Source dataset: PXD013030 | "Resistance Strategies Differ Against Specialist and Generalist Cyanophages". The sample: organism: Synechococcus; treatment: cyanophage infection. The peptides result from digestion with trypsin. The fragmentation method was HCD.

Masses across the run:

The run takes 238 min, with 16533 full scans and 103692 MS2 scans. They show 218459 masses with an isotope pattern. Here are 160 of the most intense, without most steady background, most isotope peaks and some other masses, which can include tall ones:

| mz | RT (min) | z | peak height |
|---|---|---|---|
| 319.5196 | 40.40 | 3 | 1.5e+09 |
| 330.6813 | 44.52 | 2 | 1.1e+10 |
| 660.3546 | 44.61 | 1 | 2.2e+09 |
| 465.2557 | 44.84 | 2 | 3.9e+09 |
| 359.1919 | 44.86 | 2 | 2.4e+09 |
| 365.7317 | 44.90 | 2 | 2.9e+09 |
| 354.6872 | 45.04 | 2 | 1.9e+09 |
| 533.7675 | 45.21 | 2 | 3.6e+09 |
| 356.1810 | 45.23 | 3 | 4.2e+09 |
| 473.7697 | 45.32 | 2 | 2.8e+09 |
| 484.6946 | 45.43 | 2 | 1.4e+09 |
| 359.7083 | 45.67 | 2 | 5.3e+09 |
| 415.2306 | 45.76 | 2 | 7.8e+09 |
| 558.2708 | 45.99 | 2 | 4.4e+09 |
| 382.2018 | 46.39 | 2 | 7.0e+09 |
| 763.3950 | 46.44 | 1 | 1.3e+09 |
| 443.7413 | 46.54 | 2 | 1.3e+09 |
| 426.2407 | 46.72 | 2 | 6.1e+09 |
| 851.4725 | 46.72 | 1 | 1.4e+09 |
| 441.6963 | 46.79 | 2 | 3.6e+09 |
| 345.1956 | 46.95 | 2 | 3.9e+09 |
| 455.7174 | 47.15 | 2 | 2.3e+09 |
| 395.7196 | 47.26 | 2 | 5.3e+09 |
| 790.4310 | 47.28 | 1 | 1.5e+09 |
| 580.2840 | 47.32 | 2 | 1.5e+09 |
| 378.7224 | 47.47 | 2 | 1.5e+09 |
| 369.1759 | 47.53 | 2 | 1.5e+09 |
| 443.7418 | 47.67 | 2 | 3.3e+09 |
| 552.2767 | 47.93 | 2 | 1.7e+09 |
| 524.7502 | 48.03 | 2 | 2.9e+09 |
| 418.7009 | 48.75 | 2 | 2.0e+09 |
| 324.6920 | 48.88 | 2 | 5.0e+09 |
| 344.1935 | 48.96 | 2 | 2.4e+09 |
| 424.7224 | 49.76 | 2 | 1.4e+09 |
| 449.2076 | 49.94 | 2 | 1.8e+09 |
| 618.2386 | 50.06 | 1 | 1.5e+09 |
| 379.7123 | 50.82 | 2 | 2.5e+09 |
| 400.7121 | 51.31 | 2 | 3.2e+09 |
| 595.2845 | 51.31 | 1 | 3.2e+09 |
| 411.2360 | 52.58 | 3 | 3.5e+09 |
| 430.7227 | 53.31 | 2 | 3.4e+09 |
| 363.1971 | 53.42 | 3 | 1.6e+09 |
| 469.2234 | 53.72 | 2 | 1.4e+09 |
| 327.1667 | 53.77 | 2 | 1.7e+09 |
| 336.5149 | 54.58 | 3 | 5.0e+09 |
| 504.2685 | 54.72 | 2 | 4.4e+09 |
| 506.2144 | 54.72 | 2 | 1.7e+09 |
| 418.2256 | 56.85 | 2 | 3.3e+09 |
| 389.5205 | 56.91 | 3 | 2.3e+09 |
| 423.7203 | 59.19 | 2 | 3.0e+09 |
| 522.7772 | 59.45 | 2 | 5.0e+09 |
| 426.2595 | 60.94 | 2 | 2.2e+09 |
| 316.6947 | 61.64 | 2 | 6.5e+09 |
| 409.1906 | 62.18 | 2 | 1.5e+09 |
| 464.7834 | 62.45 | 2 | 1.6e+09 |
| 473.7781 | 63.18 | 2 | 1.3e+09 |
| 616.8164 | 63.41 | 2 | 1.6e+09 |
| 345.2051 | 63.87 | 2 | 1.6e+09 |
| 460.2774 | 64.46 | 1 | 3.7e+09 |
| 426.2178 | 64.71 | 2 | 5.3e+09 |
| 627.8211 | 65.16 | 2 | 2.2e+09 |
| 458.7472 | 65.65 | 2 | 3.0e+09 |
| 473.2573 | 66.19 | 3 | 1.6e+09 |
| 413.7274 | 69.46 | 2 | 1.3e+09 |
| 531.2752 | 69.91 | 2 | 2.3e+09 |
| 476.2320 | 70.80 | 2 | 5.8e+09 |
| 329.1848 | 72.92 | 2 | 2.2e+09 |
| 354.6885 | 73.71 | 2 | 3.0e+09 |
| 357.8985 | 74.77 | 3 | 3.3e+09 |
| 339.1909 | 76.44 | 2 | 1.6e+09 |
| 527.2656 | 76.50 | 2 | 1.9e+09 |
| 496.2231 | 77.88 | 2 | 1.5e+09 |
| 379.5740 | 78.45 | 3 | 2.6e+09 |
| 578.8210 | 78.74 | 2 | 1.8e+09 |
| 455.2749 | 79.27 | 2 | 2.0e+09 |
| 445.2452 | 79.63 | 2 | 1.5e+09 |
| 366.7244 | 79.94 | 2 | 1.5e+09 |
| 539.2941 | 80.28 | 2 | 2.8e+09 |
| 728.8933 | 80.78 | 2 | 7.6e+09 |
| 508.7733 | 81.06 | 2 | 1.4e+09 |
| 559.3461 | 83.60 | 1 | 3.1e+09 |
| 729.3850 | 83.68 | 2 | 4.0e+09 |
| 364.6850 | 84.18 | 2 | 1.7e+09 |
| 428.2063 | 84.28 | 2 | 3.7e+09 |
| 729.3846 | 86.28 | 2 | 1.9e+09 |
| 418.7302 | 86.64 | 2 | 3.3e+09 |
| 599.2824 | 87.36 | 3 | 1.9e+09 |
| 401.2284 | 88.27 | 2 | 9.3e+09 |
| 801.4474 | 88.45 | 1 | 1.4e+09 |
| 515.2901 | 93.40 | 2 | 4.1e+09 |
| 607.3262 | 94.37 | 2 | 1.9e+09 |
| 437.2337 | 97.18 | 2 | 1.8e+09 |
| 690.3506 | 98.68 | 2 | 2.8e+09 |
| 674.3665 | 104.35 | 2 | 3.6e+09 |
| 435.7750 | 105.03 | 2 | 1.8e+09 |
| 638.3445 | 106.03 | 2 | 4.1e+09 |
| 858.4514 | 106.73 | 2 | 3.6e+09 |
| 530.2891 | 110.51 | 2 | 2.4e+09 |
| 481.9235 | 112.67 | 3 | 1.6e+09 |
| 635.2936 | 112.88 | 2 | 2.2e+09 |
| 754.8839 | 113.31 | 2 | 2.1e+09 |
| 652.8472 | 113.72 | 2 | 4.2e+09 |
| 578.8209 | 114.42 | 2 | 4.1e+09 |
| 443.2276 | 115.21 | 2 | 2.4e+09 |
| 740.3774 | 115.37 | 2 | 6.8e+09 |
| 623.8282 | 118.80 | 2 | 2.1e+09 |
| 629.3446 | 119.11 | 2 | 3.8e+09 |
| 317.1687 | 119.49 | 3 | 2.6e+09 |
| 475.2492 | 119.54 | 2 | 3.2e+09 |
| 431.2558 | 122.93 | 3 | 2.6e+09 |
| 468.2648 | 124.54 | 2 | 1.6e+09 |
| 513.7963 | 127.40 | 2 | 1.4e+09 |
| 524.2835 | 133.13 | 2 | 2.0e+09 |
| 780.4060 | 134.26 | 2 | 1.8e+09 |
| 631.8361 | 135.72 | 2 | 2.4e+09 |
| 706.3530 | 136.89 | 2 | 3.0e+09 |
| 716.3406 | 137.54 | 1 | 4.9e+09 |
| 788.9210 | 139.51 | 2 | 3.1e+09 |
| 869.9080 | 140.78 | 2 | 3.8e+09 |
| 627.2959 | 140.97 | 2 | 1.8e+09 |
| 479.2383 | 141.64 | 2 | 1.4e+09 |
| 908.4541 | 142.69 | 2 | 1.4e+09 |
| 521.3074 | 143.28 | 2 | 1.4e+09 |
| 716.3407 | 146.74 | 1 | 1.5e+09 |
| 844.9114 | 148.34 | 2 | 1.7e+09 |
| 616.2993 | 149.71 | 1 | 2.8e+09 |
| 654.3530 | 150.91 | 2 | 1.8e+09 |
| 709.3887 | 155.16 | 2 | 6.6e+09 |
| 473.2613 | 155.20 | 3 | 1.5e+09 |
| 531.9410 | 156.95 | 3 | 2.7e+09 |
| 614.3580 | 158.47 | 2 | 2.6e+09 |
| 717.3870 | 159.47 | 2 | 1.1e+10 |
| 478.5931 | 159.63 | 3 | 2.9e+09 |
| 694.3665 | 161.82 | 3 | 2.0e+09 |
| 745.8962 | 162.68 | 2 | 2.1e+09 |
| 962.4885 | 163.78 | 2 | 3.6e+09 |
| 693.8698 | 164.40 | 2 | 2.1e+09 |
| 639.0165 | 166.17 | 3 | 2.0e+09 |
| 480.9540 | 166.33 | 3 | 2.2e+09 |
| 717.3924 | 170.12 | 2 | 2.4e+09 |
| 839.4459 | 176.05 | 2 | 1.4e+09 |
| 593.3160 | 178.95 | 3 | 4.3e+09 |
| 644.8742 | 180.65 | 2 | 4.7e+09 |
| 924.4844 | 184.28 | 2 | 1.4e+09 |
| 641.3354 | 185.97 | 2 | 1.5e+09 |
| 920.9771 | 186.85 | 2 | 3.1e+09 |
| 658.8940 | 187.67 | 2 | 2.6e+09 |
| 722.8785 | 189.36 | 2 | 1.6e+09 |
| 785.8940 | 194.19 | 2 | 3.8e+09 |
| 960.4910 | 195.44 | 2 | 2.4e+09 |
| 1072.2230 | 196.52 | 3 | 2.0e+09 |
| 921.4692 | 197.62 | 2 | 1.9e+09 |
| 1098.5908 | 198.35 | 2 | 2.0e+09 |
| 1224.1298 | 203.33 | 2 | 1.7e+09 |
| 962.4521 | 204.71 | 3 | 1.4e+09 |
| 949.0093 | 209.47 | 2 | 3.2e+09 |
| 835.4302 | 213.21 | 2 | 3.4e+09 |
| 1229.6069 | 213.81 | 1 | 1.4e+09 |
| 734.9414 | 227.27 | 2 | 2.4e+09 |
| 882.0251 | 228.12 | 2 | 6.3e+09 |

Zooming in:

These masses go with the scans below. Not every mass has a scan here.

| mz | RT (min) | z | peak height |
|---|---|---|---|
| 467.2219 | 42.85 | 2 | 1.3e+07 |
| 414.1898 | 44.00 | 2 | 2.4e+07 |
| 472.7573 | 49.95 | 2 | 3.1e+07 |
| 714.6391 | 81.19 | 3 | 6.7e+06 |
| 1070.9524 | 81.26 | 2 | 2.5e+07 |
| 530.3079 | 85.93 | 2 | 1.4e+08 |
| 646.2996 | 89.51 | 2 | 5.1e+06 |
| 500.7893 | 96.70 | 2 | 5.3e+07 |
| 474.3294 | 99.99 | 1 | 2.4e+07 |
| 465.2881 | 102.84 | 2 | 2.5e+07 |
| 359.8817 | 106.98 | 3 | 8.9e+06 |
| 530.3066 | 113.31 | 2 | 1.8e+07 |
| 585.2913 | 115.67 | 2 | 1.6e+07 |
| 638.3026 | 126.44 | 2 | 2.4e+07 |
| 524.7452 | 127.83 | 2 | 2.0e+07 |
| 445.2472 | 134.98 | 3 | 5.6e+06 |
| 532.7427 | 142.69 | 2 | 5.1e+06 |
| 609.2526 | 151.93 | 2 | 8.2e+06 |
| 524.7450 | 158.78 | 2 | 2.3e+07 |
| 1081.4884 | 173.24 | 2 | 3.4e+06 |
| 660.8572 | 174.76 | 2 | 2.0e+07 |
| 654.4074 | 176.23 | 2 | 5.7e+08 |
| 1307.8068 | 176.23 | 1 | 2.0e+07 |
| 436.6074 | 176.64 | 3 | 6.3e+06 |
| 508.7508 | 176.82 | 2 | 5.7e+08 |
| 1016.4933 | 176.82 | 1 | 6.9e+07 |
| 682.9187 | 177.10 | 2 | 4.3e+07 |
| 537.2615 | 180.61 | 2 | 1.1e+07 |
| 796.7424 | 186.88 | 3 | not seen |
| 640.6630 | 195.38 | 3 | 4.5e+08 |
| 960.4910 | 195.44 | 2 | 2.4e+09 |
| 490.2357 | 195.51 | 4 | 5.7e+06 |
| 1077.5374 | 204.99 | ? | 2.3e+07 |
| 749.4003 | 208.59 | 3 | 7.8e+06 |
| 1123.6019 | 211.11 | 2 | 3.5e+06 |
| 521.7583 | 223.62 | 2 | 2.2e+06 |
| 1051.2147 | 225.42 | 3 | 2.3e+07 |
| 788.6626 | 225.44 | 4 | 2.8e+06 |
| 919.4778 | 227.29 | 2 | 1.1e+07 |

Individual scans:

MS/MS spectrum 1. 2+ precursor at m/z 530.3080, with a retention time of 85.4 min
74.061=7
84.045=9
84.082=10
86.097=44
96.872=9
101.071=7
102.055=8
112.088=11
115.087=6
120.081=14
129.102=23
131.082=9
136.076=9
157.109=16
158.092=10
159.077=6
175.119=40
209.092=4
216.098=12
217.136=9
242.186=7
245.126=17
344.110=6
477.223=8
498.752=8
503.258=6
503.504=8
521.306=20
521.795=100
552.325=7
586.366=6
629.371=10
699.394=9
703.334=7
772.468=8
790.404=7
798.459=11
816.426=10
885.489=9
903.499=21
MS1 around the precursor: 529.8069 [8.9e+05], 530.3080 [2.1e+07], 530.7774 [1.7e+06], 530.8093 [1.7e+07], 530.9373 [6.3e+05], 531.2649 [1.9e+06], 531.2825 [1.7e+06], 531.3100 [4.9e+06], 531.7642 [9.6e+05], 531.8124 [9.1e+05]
Labelled peaks: 521.795: precursor-NH3++; 86.097: imm. L/I; 175.119: y1; 903.499: y8; 521.306: precursor-H2O++; 245.126: y2-NH3; 157.109: y1-H2O; 120.081: imm. F; 798.459: b7; 112.088: imm. R-NH3; 158.092: y1-NH3; 84.045: imm. Q-NH3; 885.489: b8; 699.394: b6; 552.325: b5; 101.071: imm. Q
Assignment: RGPQLFVSR [high, 99%]

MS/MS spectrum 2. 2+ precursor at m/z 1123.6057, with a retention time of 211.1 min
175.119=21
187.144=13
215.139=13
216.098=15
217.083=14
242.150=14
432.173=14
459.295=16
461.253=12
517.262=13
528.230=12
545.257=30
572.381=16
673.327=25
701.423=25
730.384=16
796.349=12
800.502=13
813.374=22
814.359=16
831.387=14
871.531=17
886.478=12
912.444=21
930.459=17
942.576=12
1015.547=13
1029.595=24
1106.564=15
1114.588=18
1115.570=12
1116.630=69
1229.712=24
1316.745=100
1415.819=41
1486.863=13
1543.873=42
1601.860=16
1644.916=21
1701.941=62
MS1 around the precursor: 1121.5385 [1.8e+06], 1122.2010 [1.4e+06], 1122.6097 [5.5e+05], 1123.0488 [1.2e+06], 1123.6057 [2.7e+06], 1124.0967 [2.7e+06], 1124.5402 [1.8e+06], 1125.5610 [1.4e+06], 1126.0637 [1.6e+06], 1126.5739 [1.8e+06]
Labelled peaks: 1316.745: y13; 1116.630: y11; 1701.941: y18; 1543.873: y16; 1415.819: y14; 545.257: b5; 701.423: y6; 1229.712: y12; 1029.595: y10; 813.374: b9-H2O; 912.444: b10-H2O; 1644.916: y17; 1114.588: precursor-H2O++; 871.531: y8; 930.459: b10; 814.359: b9-NH3; 459.295: y4; 572.381: y5; 216.098: int(TN); 831.387: b9; 242.150: int(QL); 432.173: b4; 217.083: b2; 517.262: a5; 1486.863: y15; 1015.547: y21++; 800.502: y7; 528.230: b5-NH3; 942.576: y9
Assignment: SETNLGTGAVSISSAAVELAQLK [fairly high, 90%]

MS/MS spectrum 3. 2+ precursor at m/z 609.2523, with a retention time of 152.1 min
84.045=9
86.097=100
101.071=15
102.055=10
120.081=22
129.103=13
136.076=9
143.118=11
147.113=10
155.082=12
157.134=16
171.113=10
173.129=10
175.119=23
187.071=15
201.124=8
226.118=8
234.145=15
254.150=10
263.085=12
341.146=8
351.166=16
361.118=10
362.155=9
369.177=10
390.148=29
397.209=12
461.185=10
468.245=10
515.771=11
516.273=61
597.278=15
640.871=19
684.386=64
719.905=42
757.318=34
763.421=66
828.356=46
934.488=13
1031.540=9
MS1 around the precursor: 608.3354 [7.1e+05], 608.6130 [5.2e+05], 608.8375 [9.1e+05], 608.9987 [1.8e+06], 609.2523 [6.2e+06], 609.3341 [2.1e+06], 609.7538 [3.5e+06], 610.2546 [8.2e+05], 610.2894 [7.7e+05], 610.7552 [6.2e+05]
Labelled peaks: 828.356: y7; 757.318: y6; 390.148: b3; 120.081: imm. F; 234.145: y2; 129.103: y1-H2O; 397.209: y3; 263.085: a2; 468.245: y4; 361.118: int(AC[+57.0215]E); 461.185: b4; 102.055: imm. E; 147.113: y1; 362.155: a3; 136.076: imm. Y; 84.045: imm. E-H2O
Assignment: C[+39.9949]FVAC[+57.0215]EAYSK [medium, 70%]

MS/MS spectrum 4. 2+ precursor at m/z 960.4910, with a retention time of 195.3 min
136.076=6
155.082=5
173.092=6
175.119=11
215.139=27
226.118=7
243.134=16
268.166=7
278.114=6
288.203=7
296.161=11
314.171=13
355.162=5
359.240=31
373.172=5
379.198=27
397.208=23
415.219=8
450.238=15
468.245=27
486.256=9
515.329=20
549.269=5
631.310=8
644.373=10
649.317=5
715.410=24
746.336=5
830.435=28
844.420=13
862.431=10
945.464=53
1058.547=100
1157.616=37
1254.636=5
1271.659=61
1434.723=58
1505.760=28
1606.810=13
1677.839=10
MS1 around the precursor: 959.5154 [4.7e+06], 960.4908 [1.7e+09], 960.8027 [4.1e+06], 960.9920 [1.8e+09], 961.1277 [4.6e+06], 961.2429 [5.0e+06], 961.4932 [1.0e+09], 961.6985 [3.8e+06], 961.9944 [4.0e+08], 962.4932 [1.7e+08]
Labelled peaks: 1058.547: y10; 1271.659: y12; 1434.723: y13; 945.464: y9; 1157.616: y11; 359.240: y3; 1505.760: y14; 830.435: y8; 215.139: a2; 468.245: b5-H2O; 715.410: y7; 397.208: b4-H2O; 515.329: y5; 243.134: b2; 1606.810: y15; 844.420: b8-H2O; 314.171: b3; 175.119: y1; 296.161: b3-H2O; 862.431: b8; 1677.839: y16; 644.373: y6; 486.256: b5; 631.310: b6-H2O; 415.219: b4; 288.203: y2; 136.076: imm. Y; 173.092: int(AT); 278.114: int(YN); 1254.636: y12-NH3; 649.317: b6; 746.336: b7-NH3; 155.082: int(AT-H2O)
Assignment: EIATAYNVLDDAEGVALR [high, 99%]

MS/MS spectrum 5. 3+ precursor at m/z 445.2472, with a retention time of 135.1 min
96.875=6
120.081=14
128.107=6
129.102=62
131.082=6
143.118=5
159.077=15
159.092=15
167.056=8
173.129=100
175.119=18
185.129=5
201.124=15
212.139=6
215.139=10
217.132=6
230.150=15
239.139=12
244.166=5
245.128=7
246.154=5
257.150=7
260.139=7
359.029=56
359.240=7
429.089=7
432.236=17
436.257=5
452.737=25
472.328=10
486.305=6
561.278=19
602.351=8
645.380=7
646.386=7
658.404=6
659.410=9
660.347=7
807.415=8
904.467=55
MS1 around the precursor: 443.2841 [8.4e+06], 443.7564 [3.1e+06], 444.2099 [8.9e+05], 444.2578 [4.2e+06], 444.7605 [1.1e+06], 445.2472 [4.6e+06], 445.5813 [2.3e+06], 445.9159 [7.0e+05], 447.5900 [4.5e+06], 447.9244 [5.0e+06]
Labelled peaks: 173.129: a2; 904.467: y7; 452.737: y7++; 561.278: y4; 175.119: y1; 432.236: y3; 230.150: int(TK); 201.124: b2; 159.092: imm. W; 120.081: imm. F; 215.139: int(IT); 807.415: y6; 660.347: y5; 245.128: int(PF); 217.132: int(PF-CO); 212.139: int(TK-H2O); 246.154: y2
Assignment: SITKPFVEWAR [high, 99%]

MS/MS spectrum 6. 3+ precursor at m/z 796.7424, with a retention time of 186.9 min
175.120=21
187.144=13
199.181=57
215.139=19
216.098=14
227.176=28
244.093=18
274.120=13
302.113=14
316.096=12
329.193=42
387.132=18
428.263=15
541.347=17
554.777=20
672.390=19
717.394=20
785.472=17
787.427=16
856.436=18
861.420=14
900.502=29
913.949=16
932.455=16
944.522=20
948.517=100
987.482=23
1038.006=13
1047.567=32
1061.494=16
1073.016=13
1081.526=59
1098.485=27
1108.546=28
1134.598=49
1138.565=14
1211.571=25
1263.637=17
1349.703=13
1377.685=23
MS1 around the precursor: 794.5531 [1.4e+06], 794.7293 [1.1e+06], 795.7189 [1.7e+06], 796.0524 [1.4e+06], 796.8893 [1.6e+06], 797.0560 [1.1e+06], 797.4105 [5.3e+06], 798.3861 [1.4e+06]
Labelled peaks: 1081.526: y18++; 199.181: a2; 227.176: b2; 987.482: y16++; 944.522: y8; 717.394: y6; 856.436: y14++; 913.949: y15++; 1349.703: y11; 1073.016: y18-NH3++; 1038.006: y17++
Assignment: ILSTFDFNTYEINLSTRPEK [fairly high, 90%]

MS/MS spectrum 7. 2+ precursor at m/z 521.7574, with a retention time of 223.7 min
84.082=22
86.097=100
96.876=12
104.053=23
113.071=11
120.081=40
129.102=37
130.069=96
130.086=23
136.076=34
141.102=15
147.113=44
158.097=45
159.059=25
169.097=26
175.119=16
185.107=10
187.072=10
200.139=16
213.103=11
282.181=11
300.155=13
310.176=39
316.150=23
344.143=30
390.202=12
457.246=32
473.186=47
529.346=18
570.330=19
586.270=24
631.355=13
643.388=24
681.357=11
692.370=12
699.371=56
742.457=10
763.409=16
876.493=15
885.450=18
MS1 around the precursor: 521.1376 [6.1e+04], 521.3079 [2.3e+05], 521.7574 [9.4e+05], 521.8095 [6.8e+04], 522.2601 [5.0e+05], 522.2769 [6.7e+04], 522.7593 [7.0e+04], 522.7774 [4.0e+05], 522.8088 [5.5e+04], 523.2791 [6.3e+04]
Labelled peaks: 86.097: imm. L/I; 130.069: a1; 699.371: y5; 473.186: b3; 147.113: y1; 120.081: imm. F; 310.176: y2; 129.102: y1-H2O; 136.076: imm. Y; 457.246: y3; 344.143: b2; 586.270: b4; 316.150: a2; 130.086: y1-NH3; 104.053: imm. M; 84.082: imm. K-NH3; 570.330: y4; 885.450: y6; 390.202: int(EIF); 681.357: y5-H2O
Assignment: [+26.0157]-MWEIFYK [fairly high, 85%]

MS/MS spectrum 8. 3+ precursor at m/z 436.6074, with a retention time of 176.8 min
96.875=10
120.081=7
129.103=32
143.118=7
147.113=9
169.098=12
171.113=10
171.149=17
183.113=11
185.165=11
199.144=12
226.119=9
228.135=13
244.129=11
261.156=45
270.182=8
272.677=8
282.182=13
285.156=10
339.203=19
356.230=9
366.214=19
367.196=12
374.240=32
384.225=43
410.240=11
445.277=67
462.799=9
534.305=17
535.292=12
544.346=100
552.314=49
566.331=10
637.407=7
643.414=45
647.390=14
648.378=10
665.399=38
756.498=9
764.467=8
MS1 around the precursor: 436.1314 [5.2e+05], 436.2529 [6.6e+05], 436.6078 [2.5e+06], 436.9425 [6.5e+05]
Labelled peaks: 544.346: y5; 445.277: y4; 552.314: b6; 643.414: y6; 261.156: y2; 384.225: b4; 665.399: b7; 129.103: y1-H2O; 374.240: y3; 366.214: b4-H2O; 534.305: b6-H2O; 171.149: int(VV-CO); 647.390: b7-H2O; 228.135: b2; 282.182: int(PAL); 535.292: b6-NH3; 169.098: int(PA); 199.144: int(VV); 367.196: b4-NH3; 244.129: y2-NH3; 285.156: b3; 648.378: b7-NH3; 171.113: int(VA); 756.498: y7; 356.230: y3-H2O; 147.113: y1; 462.799: y9++; 270.182: int(VVA); 764.467: b8; 272.677: y5++; 143.118: int(VA-CO); 637.407: a7
Assignment: QVGVPALVVALNK [high, 99%]

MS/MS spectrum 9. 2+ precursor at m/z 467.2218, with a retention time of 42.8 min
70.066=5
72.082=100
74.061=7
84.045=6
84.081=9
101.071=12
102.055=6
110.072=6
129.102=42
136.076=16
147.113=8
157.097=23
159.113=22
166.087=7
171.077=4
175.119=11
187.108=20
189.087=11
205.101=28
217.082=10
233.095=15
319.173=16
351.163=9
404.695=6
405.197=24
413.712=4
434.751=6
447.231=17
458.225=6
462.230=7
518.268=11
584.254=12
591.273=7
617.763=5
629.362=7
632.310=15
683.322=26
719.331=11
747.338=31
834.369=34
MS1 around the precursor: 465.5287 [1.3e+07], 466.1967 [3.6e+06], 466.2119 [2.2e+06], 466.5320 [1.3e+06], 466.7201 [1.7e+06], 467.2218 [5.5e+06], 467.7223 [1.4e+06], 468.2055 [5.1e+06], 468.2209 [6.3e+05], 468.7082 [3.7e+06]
Labelled peaks: 72.082: imm. V; 834.369: y8; 747.338: y7; 159.113: a2; 187.108: b2; 447.231: y4; 319.173: y3; 632.310: y6; 101.071: imm. Q; 518.268: y5; 175.119: y1; 84.045: imm. Q-NH3
Assignment: VSDNAQGSR [high, 99%]

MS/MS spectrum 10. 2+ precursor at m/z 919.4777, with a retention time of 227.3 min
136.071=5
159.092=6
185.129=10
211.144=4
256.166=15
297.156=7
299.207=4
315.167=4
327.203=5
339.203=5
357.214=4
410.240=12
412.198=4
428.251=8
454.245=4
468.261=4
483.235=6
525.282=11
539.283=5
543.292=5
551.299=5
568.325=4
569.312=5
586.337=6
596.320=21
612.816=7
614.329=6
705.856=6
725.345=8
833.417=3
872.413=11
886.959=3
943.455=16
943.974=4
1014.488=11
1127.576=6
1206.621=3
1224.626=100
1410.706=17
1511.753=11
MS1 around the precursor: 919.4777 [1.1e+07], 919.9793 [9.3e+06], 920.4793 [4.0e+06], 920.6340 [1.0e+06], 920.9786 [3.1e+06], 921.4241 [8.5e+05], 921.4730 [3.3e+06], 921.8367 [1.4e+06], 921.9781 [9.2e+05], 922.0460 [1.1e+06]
Labelled peaks: 1224.626: y12; 596.320: b6-H2O; 1410.706: y13; 943.455: y9; 256.166: b3; 410.240: b5-H2O; 1511.753: y14; 1014.488: y10; 872.413: y8; 185.129: b2; 725.345: y7; 428.251: b5; 612.816: y12++; 1127.576: y11; 159.092: imm. W; 586.337: a6; 705.856: y13++; 614.329: b6; 539.283: y5; 327.203: b4; 468.261: int(WPLA); 211.144: int(PL); 315.167: int(AAAT); 299.207: a4; 1206.621: y12-H2O
Assignment: LAAATWPLAAFGEFTSGK [high, 99%]

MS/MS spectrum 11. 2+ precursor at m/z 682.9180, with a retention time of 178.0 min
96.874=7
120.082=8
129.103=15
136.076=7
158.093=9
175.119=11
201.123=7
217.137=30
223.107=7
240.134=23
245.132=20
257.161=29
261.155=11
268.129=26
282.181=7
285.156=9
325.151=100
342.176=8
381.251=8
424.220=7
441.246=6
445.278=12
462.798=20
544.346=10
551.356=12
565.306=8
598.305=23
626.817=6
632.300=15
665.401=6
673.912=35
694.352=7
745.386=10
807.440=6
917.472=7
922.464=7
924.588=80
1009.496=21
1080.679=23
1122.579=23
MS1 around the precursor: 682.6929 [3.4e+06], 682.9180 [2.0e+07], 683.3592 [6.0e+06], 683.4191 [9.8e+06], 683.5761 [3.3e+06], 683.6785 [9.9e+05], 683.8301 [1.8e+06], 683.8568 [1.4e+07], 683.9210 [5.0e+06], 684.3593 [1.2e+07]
Labelled peaks: 325.151: b3-NH3; 924.588: y9; 673.912: precursor-H2O++; 257.161: a2; 268.129: b2-NH3; 1080.679: y11; 462.798: y9++; 129.103: y1-H2O; 445.278: y4; 551.356: int(PALVVA); 261.155: y2; 544.346: y5; 158.093: a1; 285.156: b2; 342.176: b3; 381.251: int(VPAL); 282.181: int(PAL); 424.220: b4-NH3; 441.246: b4
Assignment: [+57.0215]-QVGVPALVVALNK [very low, 30%]

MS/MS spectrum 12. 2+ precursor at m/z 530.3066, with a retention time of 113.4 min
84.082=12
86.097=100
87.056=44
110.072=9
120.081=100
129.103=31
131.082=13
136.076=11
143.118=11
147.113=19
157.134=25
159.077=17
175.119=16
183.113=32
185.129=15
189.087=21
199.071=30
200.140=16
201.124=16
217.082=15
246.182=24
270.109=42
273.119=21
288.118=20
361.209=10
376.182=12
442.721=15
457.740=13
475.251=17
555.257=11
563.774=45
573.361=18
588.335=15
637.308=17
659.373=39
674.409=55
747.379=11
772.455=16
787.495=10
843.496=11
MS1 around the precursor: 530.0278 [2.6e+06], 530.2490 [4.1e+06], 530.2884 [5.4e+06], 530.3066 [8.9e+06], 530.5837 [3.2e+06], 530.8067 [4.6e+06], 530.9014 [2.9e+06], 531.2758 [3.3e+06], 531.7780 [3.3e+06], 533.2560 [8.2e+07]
Labelled peaks: 86.097: imm. L/I; 674.409: y6; 87.056: imm. N; 129.103: y1-H2O; 246.182: y2; 273.119: b3; 147.113: y1; 573.361: y5; 159.077: b2; 131.082: a2; 84.082: imm. K-NH3; 787.495: y7; 361.209: y3
Assignment: ASNITLVDVK [high, 99%]

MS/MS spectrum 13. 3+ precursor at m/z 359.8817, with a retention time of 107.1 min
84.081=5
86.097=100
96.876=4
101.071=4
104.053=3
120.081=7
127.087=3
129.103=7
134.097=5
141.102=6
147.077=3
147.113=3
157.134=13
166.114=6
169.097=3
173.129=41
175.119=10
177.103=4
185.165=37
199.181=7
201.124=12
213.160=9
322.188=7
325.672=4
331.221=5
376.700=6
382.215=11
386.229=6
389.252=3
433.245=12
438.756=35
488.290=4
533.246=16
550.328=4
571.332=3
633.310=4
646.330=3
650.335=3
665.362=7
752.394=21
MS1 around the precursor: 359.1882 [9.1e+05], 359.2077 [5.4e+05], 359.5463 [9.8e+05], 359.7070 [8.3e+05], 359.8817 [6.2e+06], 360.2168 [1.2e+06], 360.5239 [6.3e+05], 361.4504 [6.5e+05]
Labelled peaks: 86.097: imm. L/I; 173.129: a2; 185.165: int(VI-CO); 438.756: y7++; 201.124: b2; 382.215: y6++; 175.119: y1; 213.160: int(VI); 120.081: imm. F; 166.114: y2++; 331.221: y2; 488.290: y8++; 633.310: y5-NH3; 325.672: y5++; 650.335: y5
Assignment: TVIIGFDRR picked at isotope +1 [medium, 80%]; alternatively VLIFDTTLR [very low, 15%]
The fragments do not clearly separate these candidates.

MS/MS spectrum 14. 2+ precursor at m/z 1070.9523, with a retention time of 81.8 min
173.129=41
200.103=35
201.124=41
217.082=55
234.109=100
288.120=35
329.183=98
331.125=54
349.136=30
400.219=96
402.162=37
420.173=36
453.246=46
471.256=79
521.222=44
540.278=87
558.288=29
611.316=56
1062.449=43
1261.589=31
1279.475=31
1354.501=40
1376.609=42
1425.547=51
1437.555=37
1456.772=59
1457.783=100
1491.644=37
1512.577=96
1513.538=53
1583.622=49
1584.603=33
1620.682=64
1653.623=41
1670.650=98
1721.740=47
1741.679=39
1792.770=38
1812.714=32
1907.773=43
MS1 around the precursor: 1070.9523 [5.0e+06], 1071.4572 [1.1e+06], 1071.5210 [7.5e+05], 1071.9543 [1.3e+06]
Labelled peaks: 234.109: y2; 1670.650: y16; 329.183: b3; 400.219: b4; 1512.577: y14; 540.278: b6-H2O; 471.256: b5; 1620.682: b16; 611.316: b7-H2O; 217.082: y2-NH3; 331.125: y3-H2O; 1425.547: y13; 1583.622: y15; 1721.740: b17; 453.246: b5-H2O; 521.222: y5; 1062.449: b11; 1907.773: b19; 1376.609: b14; 201.124: b2; 1653.623: y16-NH3; 173.129: a2; 1354.501: y12; 1741.679: y17; 1792.770: b18; 1491.644: b15; 402.162: y4-H2O; 420.173: y4; 288.120: int(TAD); 200.103: int(QA); 1812.714: y18; 1261.589: b13; 349.136: y3; 558.288: b6
Assignment: SLQAASASAC[+57.0215]DKADDETADTN [high, 99%]

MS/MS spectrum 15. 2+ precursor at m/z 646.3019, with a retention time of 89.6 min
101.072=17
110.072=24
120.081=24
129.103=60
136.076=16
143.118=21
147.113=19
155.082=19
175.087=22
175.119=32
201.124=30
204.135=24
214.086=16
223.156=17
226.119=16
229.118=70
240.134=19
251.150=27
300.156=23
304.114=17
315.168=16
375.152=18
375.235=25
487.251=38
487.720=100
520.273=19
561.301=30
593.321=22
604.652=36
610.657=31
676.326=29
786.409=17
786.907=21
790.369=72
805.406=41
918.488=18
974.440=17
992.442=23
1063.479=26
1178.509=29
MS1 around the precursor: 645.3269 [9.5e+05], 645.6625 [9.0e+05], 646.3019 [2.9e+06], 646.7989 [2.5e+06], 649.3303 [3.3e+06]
Labelled peaks: 487.720: y8-H2O++; 790.369: y7; 229.118: b2; 175.119: y1; 201.124: a2; 561.301: y5; 1178.509: y10; 676.326: y6; 1063.479: y9; 375.235: y3; 300.156: b3; 992.442: y8; 974.440: y8-H2O
Assignment: IDAW[+15.9949]NDADLSR [fairly high, 90%]

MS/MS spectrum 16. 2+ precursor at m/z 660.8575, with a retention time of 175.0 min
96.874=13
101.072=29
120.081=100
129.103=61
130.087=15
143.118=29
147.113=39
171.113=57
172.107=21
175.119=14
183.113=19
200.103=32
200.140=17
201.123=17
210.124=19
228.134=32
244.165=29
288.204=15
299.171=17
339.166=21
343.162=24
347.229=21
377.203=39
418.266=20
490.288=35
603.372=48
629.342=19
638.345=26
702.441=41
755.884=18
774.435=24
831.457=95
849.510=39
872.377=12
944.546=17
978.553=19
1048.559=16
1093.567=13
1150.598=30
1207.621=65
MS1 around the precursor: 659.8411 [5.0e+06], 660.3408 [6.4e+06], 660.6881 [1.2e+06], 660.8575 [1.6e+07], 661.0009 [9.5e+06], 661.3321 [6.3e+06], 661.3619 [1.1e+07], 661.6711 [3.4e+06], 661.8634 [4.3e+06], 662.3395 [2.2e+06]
Labelled peaks: 120.081: imm. F; 1207.621: y11; 129.103: y1-H2O; 171.113: b2; 603.372: y5; 702.441: y6; 377.203: y3; 147.113: y1; 849.510: y7; 490.288: y4; 228.134: b3; 1150.598: y10; 143.118: a2; 343.162: b4; 210.124: b3-H2O; 978.553: y8; 200.140: a3; 130.087: y1-NH3
Assignment: LGGDEFVLLTEK [high, 99%]

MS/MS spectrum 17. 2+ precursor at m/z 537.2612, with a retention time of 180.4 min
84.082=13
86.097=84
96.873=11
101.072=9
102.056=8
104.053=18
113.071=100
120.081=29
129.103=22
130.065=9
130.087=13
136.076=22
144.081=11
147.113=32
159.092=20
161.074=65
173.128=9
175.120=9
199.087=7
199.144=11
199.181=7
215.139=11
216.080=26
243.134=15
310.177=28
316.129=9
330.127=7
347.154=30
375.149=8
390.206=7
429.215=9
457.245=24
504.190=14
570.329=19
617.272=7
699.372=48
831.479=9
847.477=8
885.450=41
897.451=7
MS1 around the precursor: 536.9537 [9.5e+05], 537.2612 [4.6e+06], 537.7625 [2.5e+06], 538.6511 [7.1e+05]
Against scan 7, this peptide measures about 31.01 Da heavier. Shared peaks include that scan's y1, y2, y3, y4, y5 and y6. Moved by the same mass: scan 7's b2 to 375.149, b3 to 504.190, b4 to 617.272.
Labelled peaks: 86.097: imm. L/I; 161.074: a1; 699.372: y5; 885.450: y6; 147.113: y1; 347.154: a2; 120.081: imm. F; 310.177: y2; 457.245: y3; 129.103: y1-H2O; 136.076: imm. Y; 159.092: imm. W; 570.329: y4; 104.053: imm. M; 243.134: int(EI); 504.190: b3; 130.087: y1-NH3; 84.082: imm. K-NH3; 215.139: int(EI-CO); 429.215: int(WEI); 316.129: int(WE); 102.056: imm. E; 375.149: b2; 617.272: b4
Assignment: [+57.0215]-MWEIFYK [medium, 80%]; alternatively M[+57.0215]WEIFYK [very low, 10%]
Positional isomers that this scan does not fully resolve.

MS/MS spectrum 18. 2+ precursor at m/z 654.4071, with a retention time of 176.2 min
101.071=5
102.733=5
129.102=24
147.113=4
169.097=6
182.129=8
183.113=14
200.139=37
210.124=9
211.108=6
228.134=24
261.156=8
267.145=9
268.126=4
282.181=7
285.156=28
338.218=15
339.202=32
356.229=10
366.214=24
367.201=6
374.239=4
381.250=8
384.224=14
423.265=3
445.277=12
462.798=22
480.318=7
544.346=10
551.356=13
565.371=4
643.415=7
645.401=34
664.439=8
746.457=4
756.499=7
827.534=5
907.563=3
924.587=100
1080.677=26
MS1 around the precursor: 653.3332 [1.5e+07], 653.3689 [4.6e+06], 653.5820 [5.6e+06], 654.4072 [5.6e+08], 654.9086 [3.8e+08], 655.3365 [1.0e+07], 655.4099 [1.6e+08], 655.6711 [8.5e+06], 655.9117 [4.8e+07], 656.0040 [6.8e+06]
Same neutral mass as scan 8, at another charge. Shared peaks include scan 8's y1, y2, y3, y4, y5, y6, y7 and y9++.
Labelled peaks: 924.587: y9; 200.139: a2; 645.401: precursor-H2O++; 285.156: b3; 1080.677: y11; 129.102: y1-H2O; 366.214: b4-H2O; 228.134: b2; 462.798: y9++; 384.224: b4; 551.356: int(PALVVA); 445.277: y4; 544.346: y5; 356.229: y3-H2O; 267.145: b3-H2O; 210.124: b2-H2O; 261.156: y2; 381.250: int(VPAL); 282.181: int(PAL); 643.415: y6; 480.318: int(PALVV); 756.499: y7; 169.097: int(PA); 211.108: b2-NH3; 367.201: b4-NH3; 101.071: a1; 827.534: y8; 374.239: y3; 746.457: b8-H2O; 147.113: y1; 268.126: b3-NH3; 907.563: y9-NH3
Assignment: QVGVPALVVALNK [high, 99%]

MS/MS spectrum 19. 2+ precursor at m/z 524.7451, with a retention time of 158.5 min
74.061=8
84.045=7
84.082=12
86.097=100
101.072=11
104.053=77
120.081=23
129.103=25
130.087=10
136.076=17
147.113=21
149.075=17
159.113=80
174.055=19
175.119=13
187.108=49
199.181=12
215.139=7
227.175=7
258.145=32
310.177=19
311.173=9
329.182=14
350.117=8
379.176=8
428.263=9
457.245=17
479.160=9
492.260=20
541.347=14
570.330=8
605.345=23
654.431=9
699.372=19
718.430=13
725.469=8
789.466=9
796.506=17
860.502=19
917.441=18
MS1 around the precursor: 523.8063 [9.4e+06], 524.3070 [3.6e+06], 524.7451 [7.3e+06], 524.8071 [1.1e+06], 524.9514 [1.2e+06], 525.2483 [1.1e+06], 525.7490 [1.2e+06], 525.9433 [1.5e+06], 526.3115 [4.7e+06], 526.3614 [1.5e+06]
Compared with scan 7, this peptide measures about 5.98 Da heavier. The peaks in common include that scan's y1, y2, y3, y4 and y5. Moved by the same mass: scan 7's b2 to 350.117, b3 to 479.160.
Labelled peaks: 86.097: imm. L/I; 104.053: imm. M; 129.103: y1-H2O; 120.081: imm. F; 147.113: y1; 699.372: y5; 310.177: y2; 917.441: y6; 457.245: y3; 136.076: imm. Y; 84.082: imm. K-NH3; 130.087: y1-NH3; 479.160: b3; 570.330: y4; 350.117: b2; 84.045: imm. E-H2O
Assignment: MW[+31.9898]EIFYK [fairly high, 90%]

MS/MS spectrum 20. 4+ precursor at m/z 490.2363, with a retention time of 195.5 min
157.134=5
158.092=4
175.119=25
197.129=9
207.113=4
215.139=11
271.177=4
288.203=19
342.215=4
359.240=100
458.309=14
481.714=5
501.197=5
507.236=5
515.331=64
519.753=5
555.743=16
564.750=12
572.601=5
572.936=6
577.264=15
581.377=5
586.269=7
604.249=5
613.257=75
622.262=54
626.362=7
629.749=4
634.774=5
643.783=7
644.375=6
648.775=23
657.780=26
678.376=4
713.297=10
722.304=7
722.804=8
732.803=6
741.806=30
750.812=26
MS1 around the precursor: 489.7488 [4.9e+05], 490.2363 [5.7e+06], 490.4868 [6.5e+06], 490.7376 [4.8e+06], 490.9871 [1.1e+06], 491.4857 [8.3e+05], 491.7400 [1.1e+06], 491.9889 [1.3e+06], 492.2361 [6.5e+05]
Labelled peaks: 359.240: y3; 515.331: y5; 175.119: y1; 288.203: y2; 458.309: y4; 215.139: a2; 626.362: y6-H2O; 644.375: y6; 342.215: y3-NH3; 271.177: y2-NH3; 158.092: y1-NH3
Assignment: EIATAYNVLDDAEGVALR and a calcium ion in place of two protons (+37.947 Da), position not fixed by the fragments [low, 40%]

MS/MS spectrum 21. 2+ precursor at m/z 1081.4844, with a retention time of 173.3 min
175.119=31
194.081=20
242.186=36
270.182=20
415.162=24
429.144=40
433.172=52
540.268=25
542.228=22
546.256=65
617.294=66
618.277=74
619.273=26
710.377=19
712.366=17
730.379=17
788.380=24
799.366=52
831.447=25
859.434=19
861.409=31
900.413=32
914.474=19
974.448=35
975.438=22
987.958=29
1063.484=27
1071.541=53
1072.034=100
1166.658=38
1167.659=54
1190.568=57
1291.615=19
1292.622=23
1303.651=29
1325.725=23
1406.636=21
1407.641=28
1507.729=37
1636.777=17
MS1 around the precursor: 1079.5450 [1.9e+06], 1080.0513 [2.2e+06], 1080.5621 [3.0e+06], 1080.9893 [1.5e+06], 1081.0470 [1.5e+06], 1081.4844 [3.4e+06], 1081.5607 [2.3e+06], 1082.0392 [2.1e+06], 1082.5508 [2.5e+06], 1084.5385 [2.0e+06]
Labelled peaks: 618.277: y5; 974.448: y9; 900.413: y8-NH3; 175.119: y1; 987.958: y18++; 1407.641: y13 M+1; 788.380: y7; 1292.622: y12 M+1; 1406.636: y13; 1291.615: y12
Assignment: ADPEN[+0.9840]QVDGFLGEGLPEGC[+57.0215]R picked at isotope +1 [medium, 70%]; alternatively ADPENQ[+0.9840]VDGFLGEGLPEGC[+57.0215]R picked at isotope +1 [very low, 10%]

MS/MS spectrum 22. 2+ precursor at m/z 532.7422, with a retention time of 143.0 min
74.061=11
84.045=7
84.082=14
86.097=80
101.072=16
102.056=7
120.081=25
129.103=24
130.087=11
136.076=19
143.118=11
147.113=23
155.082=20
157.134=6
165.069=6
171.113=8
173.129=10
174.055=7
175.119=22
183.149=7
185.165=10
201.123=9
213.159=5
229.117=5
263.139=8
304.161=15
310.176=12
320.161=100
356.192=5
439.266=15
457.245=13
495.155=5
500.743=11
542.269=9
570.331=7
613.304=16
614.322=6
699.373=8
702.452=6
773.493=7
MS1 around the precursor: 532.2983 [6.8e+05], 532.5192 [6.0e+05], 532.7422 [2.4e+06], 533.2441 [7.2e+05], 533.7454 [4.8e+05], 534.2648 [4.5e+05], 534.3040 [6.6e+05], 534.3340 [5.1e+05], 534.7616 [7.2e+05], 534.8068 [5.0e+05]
Compared with scan 19, this peptide measures about 15.99 Da heavier. The peaks in common include that scan's y1, y2, y3, y4 and y5. Shifted by that mass: scan 19's b3 to 495.155.
Labelled peaks: 86.097: imm. L/I; 120.081: imm. F; 129.103: y1-H2O; 147.113: y1; 136.076: imm. Y; 84.082: imm. K-NH3; 457.245: y3; 310.176: y2; 500.743: precursor-CH4SO++; 130.087: y1-NH3; 699.373: y5; 102.056: imm. E; 570.331: y4; 84.045: imm. E-H2O; 495.155: b3
Assignment: M[+15.9949]W[+31.9898]EIFYK [fairly high, 90%]

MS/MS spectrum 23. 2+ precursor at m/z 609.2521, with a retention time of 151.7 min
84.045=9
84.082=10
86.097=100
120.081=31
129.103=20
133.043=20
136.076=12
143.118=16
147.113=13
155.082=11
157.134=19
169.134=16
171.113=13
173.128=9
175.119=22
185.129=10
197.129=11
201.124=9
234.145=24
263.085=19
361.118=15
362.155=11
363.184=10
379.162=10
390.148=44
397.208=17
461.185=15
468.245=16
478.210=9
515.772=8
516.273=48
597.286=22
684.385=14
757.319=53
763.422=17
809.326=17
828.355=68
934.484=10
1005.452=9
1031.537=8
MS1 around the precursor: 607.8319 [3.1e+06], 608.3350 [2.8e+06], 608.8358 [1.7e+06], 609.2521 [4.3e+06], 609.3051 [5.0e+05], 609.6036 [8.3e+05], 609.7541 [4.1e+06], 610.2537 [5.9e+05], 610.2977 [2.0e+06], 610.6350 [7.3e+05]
Labelled peaks: 828.355: y7; 757.319: y6; 390.148: b3; 120.081: imm. F; 234.145: y2; 597.286: y5; 133.043: imm. C(cam); 129.103: y1-H2O; 263.085: a2; 397.208: y3; 468.245: y4; 143.118: int(VA-CO); 361.118: int(AC[+57.0215]E); 461.185: b4; 147.113: y1; 171.113: int(VA); 136.076: imm. Y; 362.155: a3; 84.082: imm. K-NH3; 379.162: y6++; 478.210: int(FVAC[+57.0215]); 84.045: imm. E-H2O
Assignment: C[+39.9949]FVAC[+57.0215]EAYSK [medium, 70%]

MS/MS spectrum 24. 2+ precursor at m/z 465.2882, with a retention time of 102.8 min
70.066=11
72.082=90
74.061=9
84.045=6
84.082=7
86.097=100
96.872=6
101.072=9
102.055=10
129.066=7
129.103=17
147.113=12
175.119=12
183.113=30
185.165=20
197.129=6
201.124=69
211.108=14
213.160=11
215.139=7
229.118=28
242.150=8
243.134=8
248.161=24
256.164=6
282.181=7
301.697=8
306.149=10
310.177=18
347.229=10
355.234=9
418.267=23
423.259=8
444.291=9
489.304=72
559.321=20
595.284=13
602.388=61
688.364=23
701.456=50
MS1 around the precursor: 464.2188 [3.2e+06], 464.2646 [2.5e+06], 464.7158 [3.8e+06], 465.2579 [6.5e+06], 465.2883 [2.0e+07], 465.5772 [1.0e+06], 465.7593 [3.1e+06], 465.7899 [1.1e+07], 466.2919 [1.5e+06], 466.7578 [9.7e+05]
Labelled peaks: 86.097: imm. L/I; 72.082: imm. V; 489.304: y5; 201.124: a2; 602.388: y6; 701.456: y7; 229.118: b2; 248.161: y2; 418.267: y4; 185.165: int(VL-CO); 310.177: b3-H2O; 129.103: y1-H2O; 211.108: b2-H2O; 147.113: y1; 213.160: int(VL); 102.055: a1; 347.229: y3; 355.234: int(VLAA); 74.061: imm. T; 423.259: b4-H2O; 301.697: y6++; 84.082: imm. K-NH3; 84.045: imm. E-H2O; 256.164: int(LAA)
Assignment: EVVLAAVTK [high, 99%]
Likely interfering peptide: GALEDGLVR, 2+, precursor 465.26. Ions: 129.066: b2; 175.119: y1; 242.150: b3; 444.291: y4; 559.321: y5; 688.364: y6

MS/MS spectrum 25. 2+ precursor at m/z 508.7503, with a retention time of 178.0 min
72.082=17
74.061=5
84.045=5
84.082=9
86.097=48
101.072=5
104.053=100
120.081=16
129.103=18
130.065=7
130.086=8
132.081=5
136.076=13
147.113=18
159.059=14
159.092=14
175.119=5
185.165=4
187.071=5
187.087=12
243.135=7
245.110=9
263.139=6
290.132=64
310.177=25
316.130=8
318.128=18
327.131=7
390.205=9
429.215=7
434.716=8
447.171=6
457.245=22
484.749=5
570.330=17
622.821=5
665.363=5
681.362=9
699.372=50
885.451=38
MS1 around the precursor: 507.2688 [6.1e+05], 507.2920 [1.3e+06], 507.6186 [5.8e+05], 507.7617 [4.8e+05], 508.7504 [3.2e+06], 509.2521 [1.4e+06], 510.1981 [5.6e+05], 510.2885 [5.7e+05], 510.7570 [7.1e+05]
Against scan 7, the neutral mass is about 26.01 Da lighter. Recurring here: that scan's y1, y2, y3, y4, y5 and y6. Moved by the same mass: that scan's b2 to 318.128, b3 to 447.171.
Labelled peaks: 104.053: imm. M; 290.132: a2; 699.372: y5; 86.097: imm. L/I; 885.451: y6; 310.177: y2; 457.245: y3; 318.128: b2; 147.113: y1; 129.103: y1-H2O; 570.330: y4; 120.081: imm. F; 159.092: imm. W; 136.076: imm. Y; 84.082: imm. K-NH3; 390.205: int(EIF); 681.362: y5-H2O; 316.130: int(WE); 434.716: y6-NH3++; 130.086: y1-NH3; 429.215: int(WEI); 243.135: int(EI); 447.171: b3; 84.045: imm. E-H2O
Assignment: MWEIFYK [high, 99%]

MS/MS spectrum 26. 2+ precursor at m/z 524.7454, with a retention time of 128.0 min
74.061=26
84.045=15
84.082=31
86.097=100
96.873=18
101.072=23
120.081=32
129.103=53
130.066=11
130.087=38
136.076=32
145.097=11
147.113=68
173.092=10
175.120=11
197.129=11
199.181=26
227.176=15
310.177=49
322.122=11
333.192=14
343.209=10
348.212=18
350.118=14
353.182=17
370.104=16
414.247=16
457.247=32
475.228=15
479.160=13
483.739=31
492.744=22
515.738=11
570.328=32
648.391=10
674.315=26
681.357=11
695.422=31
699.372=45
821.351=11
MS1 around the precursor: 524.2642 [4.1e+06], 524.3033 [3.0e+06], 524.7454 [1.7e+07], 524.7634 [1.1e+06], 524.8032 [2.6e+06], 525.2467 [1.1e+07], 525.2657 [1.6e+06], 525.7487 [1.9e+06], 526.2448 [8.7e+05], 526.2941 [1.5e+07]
Compared with scan 22, the neutral mass is about 15.99 Da lighter. Recurring here: scan 22's y1, y2, y3, y4 and y5. Shifted by that mass: scan 22's b3 to 479.160.
Labelled peaks: 86.097: imm. L/I; 147.113: y1; 129.103: y1-H2O; 310.177: y2; 699.372: y5; 130.087: y1-NH3; 457.247: y3; 120.081: imm. F; 136.076: imm. Y; 570.328: y4; 84.082: imm. K-NH3; 492.744: precursor-CH4SO++; 84.045: imm. E-H2O; 350.118: b2; 479.160: b3; 681.357: y5-H2O; 515.738: precursor-H2O++; 322.122: a2
Assignment: M[+15.9949]W[+15.9949]EIFYK [fairly high, 90%]

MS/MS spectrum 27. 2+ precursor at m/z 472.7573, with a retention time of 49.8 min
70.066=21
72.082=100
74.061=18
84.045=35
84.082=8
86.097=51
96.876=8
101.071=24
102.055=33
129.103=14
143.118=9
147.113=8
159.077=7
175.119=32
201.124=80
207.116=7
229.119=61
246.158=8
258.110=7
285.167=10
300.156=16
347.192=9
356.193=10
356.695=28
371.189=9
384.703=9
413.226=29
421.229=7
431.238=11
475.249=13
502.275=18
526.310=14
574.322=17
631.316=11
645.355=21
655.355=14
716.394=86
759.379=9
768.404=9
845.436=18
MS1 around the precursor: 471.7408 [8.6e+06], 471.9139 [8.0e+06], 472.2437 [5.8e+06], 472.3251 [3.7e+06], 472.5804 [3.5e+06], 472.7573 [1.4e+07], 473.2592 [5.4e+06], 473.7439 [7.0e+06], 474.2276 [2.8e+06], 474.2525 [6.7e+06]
Labelled peaks: 72.082: imm. V; 716.394: y7; 201.124: a2; 229.119: b2; 84.045: imm. E-H2O; 102.055: imm. E; 101.071: imm. Q; 645.355: y6; 845.436: y8; 574.322: y5; 300.156: b3; 129.103: y1-H2O; 475.249: y4; 347.192: y3; 371.189: b4; 84.082: imm. K-NH3; 147.113: y1; 258.110: int(QE)
Assignment: VEAAVQEAK [high, 99%]

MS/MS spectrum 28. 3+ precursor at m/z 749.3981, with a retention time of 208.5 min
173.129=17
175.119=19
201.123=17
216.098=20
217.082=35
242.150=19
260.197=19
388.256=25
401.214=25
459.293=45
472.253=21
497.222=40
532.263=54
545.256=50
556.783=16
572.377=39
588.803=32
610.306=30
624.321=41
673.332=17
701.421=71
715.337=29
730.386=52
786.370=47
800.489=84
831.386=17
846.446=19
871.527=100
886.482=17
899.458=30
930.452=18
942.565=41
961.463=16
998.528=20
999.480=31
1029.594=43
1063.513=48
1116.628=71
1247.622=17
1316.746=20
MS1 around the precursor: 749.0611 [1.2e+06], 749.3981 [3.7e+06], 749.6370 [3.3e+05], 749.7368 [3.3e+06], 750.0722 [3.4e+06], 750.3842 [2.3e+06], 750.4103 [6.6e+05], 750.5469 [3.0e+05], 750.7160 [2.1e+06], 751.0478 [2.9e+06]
Same neutral mass as scan 2, in a different charge state, but 3 min earlier. The peaks in common include scan 2's y5, y6, y7, y8, y9, y10, y11 and y13.
Labelled peaks: 871.527: y8; 800.489: y7; 1116.628: y11; 701.421: y6; 545.256: b5; 459.293: y4; 1029.594: y10; 942.565: y9; 572.377: y5; 217.082: b2; 999.480: b11-H2O; 388.256: y3; 1316.746: y13; 216.098: int(TN); 260.197: y2; 242.150: int(QL); 930.452: b10; 831.386: b9; 201.123: int(SI); 173.129: int(SI-CO)
Assignment: SETNLGTGAVSISSAAVELAQLK [fairly high, 90%]

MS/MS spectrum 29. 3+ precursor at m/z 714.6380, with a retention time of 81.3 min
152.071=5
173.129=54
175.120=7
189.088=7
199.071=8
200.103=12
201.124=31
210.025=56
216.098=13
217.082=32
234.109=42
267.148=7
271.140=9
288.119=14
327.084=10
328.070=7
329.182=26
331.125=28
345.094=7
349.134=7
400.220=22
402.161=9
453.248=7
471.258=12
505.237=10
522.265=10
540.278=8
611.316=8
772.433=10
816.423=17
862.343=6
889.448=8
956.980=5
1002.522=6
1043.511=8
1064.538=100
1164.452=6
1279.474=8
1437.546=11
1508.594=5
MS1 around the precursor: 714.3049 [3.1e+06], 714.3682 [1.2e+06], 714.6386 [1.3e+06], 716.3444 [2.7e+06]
Labelled peaks: 173.129: a2; 234.109: y2; 217.082: y2-NH3; 201.124: b2; 331.125: y3-H2O; 329.182: b3; 400.220: b4; 288.119: int(TAD); 216.098: y2-H2O; 200.103: int(QA); 471.258: b5; 271.140: int(QAA); 402.161: y4-H2O; 540.278: b6-H2O; 611.316: b7-H2O; 349.134: y3; 453.248: b5-H2O; 862.343: y17-H2O++
Assignment: SLQAASASAC[+57.0215]DKADDETADTN picked at isotope +1 [fairly high, 90%]

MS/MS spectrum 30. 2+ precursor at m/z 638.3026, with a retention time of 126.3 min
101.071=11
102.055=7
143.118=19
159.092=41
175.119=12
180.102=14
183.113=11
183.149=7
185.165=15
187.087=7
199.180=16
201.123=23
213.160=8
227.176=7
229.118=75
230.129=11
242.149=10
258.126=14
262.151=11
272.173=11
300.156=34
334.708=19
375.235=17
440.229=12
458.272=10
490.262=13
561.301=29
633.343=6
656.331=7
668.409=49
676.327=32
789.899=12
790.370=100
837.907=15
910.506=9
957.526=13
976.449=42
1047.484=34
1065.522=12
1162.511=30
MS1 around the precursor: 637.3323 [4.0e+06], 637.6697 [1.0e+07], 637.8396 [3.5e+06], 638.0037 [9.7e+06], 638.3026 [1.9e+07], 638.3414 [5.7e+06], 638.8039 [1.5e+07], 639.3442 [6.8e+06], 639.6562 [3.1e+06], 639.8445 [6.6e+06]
Against scan 15, this peptide measures about 16.00 Da lighter. The peaks in common include scan 15's b2, b3, y1, y3, y5, y6 and y7. Shifted by that mass: that scan's y8 to 976.449, y9 to 1047.484, y10 to 1162.511.
Labelled peaks: 790.370: y7; 229.118: b2; 976.449: y8; 159.092: imm. W; 1047.484: y9; 300.156: b3; 676.327: y6; 1162.511: y10; 561.301: y5; 201.123: a2; 375.235: y3; 258.126: int(AW); 490.262: y4; 175.119: y1; 230.129: int(AW-CO); 262.151: y2
Assignment: IDAWNDADLSR [high, 99%]

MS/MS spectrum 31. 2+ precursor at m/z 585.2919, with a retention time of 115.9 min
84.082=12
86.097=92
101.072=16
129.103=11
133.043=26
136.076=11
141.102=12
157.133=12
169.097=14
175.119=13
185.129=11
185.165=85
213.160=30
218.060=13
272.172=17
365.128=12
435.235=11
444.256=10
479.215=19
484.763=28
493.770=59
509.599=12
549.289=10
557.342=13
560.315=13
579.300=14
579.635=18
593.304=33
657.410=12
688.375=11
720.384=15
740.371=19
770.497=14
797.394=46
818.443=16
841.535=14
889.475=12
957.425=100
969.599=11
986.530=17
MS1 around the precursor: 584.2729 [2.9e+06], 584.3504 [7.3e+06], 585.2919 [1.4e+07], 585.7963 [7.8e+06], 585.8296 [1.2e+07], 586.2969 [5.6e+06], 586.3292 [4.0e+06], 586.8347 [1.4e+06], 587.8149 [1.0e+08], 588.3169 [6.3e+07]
Labelled peaks: 957.425: y8; 86.097: imm. L/I; 185.165: a2; 797.394: y7; 593.304: y5; 213.160: b2; 133.043: imm. C(cam); 479.215: y8++; 740.371: y6; 272.172: y2; 175.119: y1; 218.060: int(C[+57.0215]G); 365.128: int(C[+57.0215]GF); 136.076: imm. Y; 435.235: y3
Assignment: IVC[+57.0215]GFSAYPR [high, 99%]

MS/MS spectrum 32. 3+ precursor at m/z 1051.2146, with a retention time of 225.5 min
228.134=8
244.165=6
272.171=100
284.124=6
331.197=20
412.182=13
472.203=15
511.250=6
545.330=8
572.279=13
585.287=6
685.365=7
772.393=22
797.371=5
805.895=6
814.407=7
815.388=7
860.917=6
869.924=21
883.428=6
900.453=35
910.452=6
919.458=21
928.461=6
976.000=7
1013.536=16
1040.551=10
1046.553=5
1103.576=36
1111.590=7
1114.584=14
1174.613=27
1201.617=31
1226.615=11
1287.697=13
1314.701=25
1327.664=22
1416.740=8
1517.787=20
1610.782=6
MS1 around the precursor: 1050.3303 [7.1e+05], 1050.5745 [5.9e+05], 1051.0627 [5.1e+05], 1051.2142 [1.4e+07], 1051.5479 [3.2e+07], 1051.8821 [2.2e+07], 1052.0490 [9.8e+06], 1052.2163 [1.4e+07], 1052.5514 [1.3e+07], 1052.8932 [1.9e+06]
Labelled peaks: 272.171: y2; 900.453: y8; 1201.617: y11; 1314.701: y12; 772.393: y7; 1327.664: b14; 869.924: b18++; 919.458: b19++; 1013.536: y9; 1114.584: y10; 572.279: y5; 412.182: int(PADQ); 1226.615: b13; 1040.551: b11; 685.365: y6; 1111.590: b12; 976.000: b20++; 910.452: b19-H2O++; 805.895: b17++; 1610.782: b17; 284.124: int(PAD); 860.917: b18-H2O++; 511.250: int(PADQV); 883.428: y8-NH3
Assignment: VGIASYGAHLAADTPADQVLSTIQSLNADPR [fairly high, 90%]
Likely interfering peptide: NLDEITELAGC[+57.0215]DLLTISPK, 2+, precursor 1051.54. Ions: 228.134: b2; 244.165: y2; 331.197: y3; 472.203: b4; 545.330: y5; 585.287: b5; 928.461: b8; 1046.553: y9; 1103.576: y10; 1174.613: y11; 1287.697: y12; 1416.740: y13; 1517.787: y14

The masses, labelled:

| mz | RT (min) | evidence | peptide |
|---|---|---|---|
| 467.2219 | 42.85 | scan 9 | VSDNAQGSR |
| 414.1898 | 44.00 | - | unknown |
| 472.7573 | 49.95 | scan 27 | VEAAVQEAK |
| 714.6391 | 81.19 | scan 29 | SLQAASASAC[+57.0215]DKADDETADTN picked at isotope +1 |
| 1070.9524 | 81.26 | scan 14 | SLQAASASAC[+57.0215]DKADDETADTN |
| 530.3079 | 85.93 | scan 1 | RGPQLFVSR |
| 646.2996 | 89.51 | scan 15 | IDAW[+15.9949]NDADLSR |
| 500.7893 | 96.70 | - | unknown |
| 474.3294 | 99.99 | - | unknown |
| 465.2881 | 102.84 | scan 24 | EVVLAAVTK |
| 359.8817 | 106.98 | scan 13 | TVIIGFDRR picked at isotope +1 (uncertain) |
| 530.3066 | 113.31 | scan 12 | ASNITLVDVK |
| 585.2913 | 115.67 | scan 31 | IVC[+57.0215]GFSAYPR |
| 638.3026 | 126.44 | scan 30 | IDAWNDADLSR |
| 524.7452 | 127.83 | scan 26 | M[+15.9949]W[+15.9949]EIFYK |
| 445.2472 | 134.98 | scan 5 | SITKPFVEWAR |
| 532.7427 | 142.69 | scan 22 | M[+15.9949]W[+31.9898]EIFYK |
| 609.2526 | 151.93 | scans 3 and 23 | C[+39.9949]FVAC[+57.0215]EAYSK (uncertain) |
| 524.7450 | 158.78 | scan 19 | MW[+31.9898]EIFYK |
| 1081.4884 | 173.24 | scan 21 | ADPEN[+0.9840]QVDGFLGEGLPEGC[+57.0215]R picked at isotope +1 (uncertain) |
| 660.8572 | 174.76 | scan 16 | LGGDEFVLLTEK |
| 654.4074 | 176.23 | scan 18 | QVGVPALVVALNK |
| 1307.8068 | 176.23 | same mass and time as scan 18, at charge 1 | QVGVPALVVALNK |
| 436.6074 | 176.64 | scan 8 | QVGVPALVVALNK |
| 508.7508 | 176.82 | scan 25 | MWEIFYK |
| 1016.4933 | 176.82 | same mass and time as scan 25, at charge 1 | MWEIFYK |
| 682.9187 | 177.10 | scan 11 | [+57.0215]-QVGVPALVVALNK (only a guess) |
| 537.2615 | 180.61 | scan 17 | [+57.0215]-MWEIFYK (site uncertain) |
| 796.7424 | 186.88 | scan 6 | ILSTFDFNTYEINLSTRPEK |
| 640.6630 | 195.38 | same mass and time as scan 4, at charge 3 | EIATAYNVLDDAEGVALR |
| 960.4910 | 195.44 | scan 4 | EIATAYNVLDDAEGVALR |
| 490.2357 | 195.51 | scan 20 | EIATAYNVLDDAEGVALR plus a calcium ion in place of two protons (+37.947 Da), site not determined (only a guess) |
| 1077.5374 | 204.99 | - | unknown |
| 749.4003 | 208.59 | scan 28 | SETNLGTGAVSISSAAVELAQLK |
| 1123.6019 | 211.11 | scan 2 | SETNLGTGAVSISSAAVELAQLK |
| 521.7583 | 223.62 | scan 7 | [+26.0157]-MWEIFYK |
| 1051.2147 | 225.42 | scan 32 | VGIASYGAHLAADTPADQVLSTIQSLNADPR |
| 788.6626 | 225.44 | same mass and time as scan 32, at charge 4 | VGIASYGAHLAADTPADQVLSTIQSLNADPR |
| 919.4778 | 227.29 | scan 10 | LAAATWPLAAFGEFTSGK |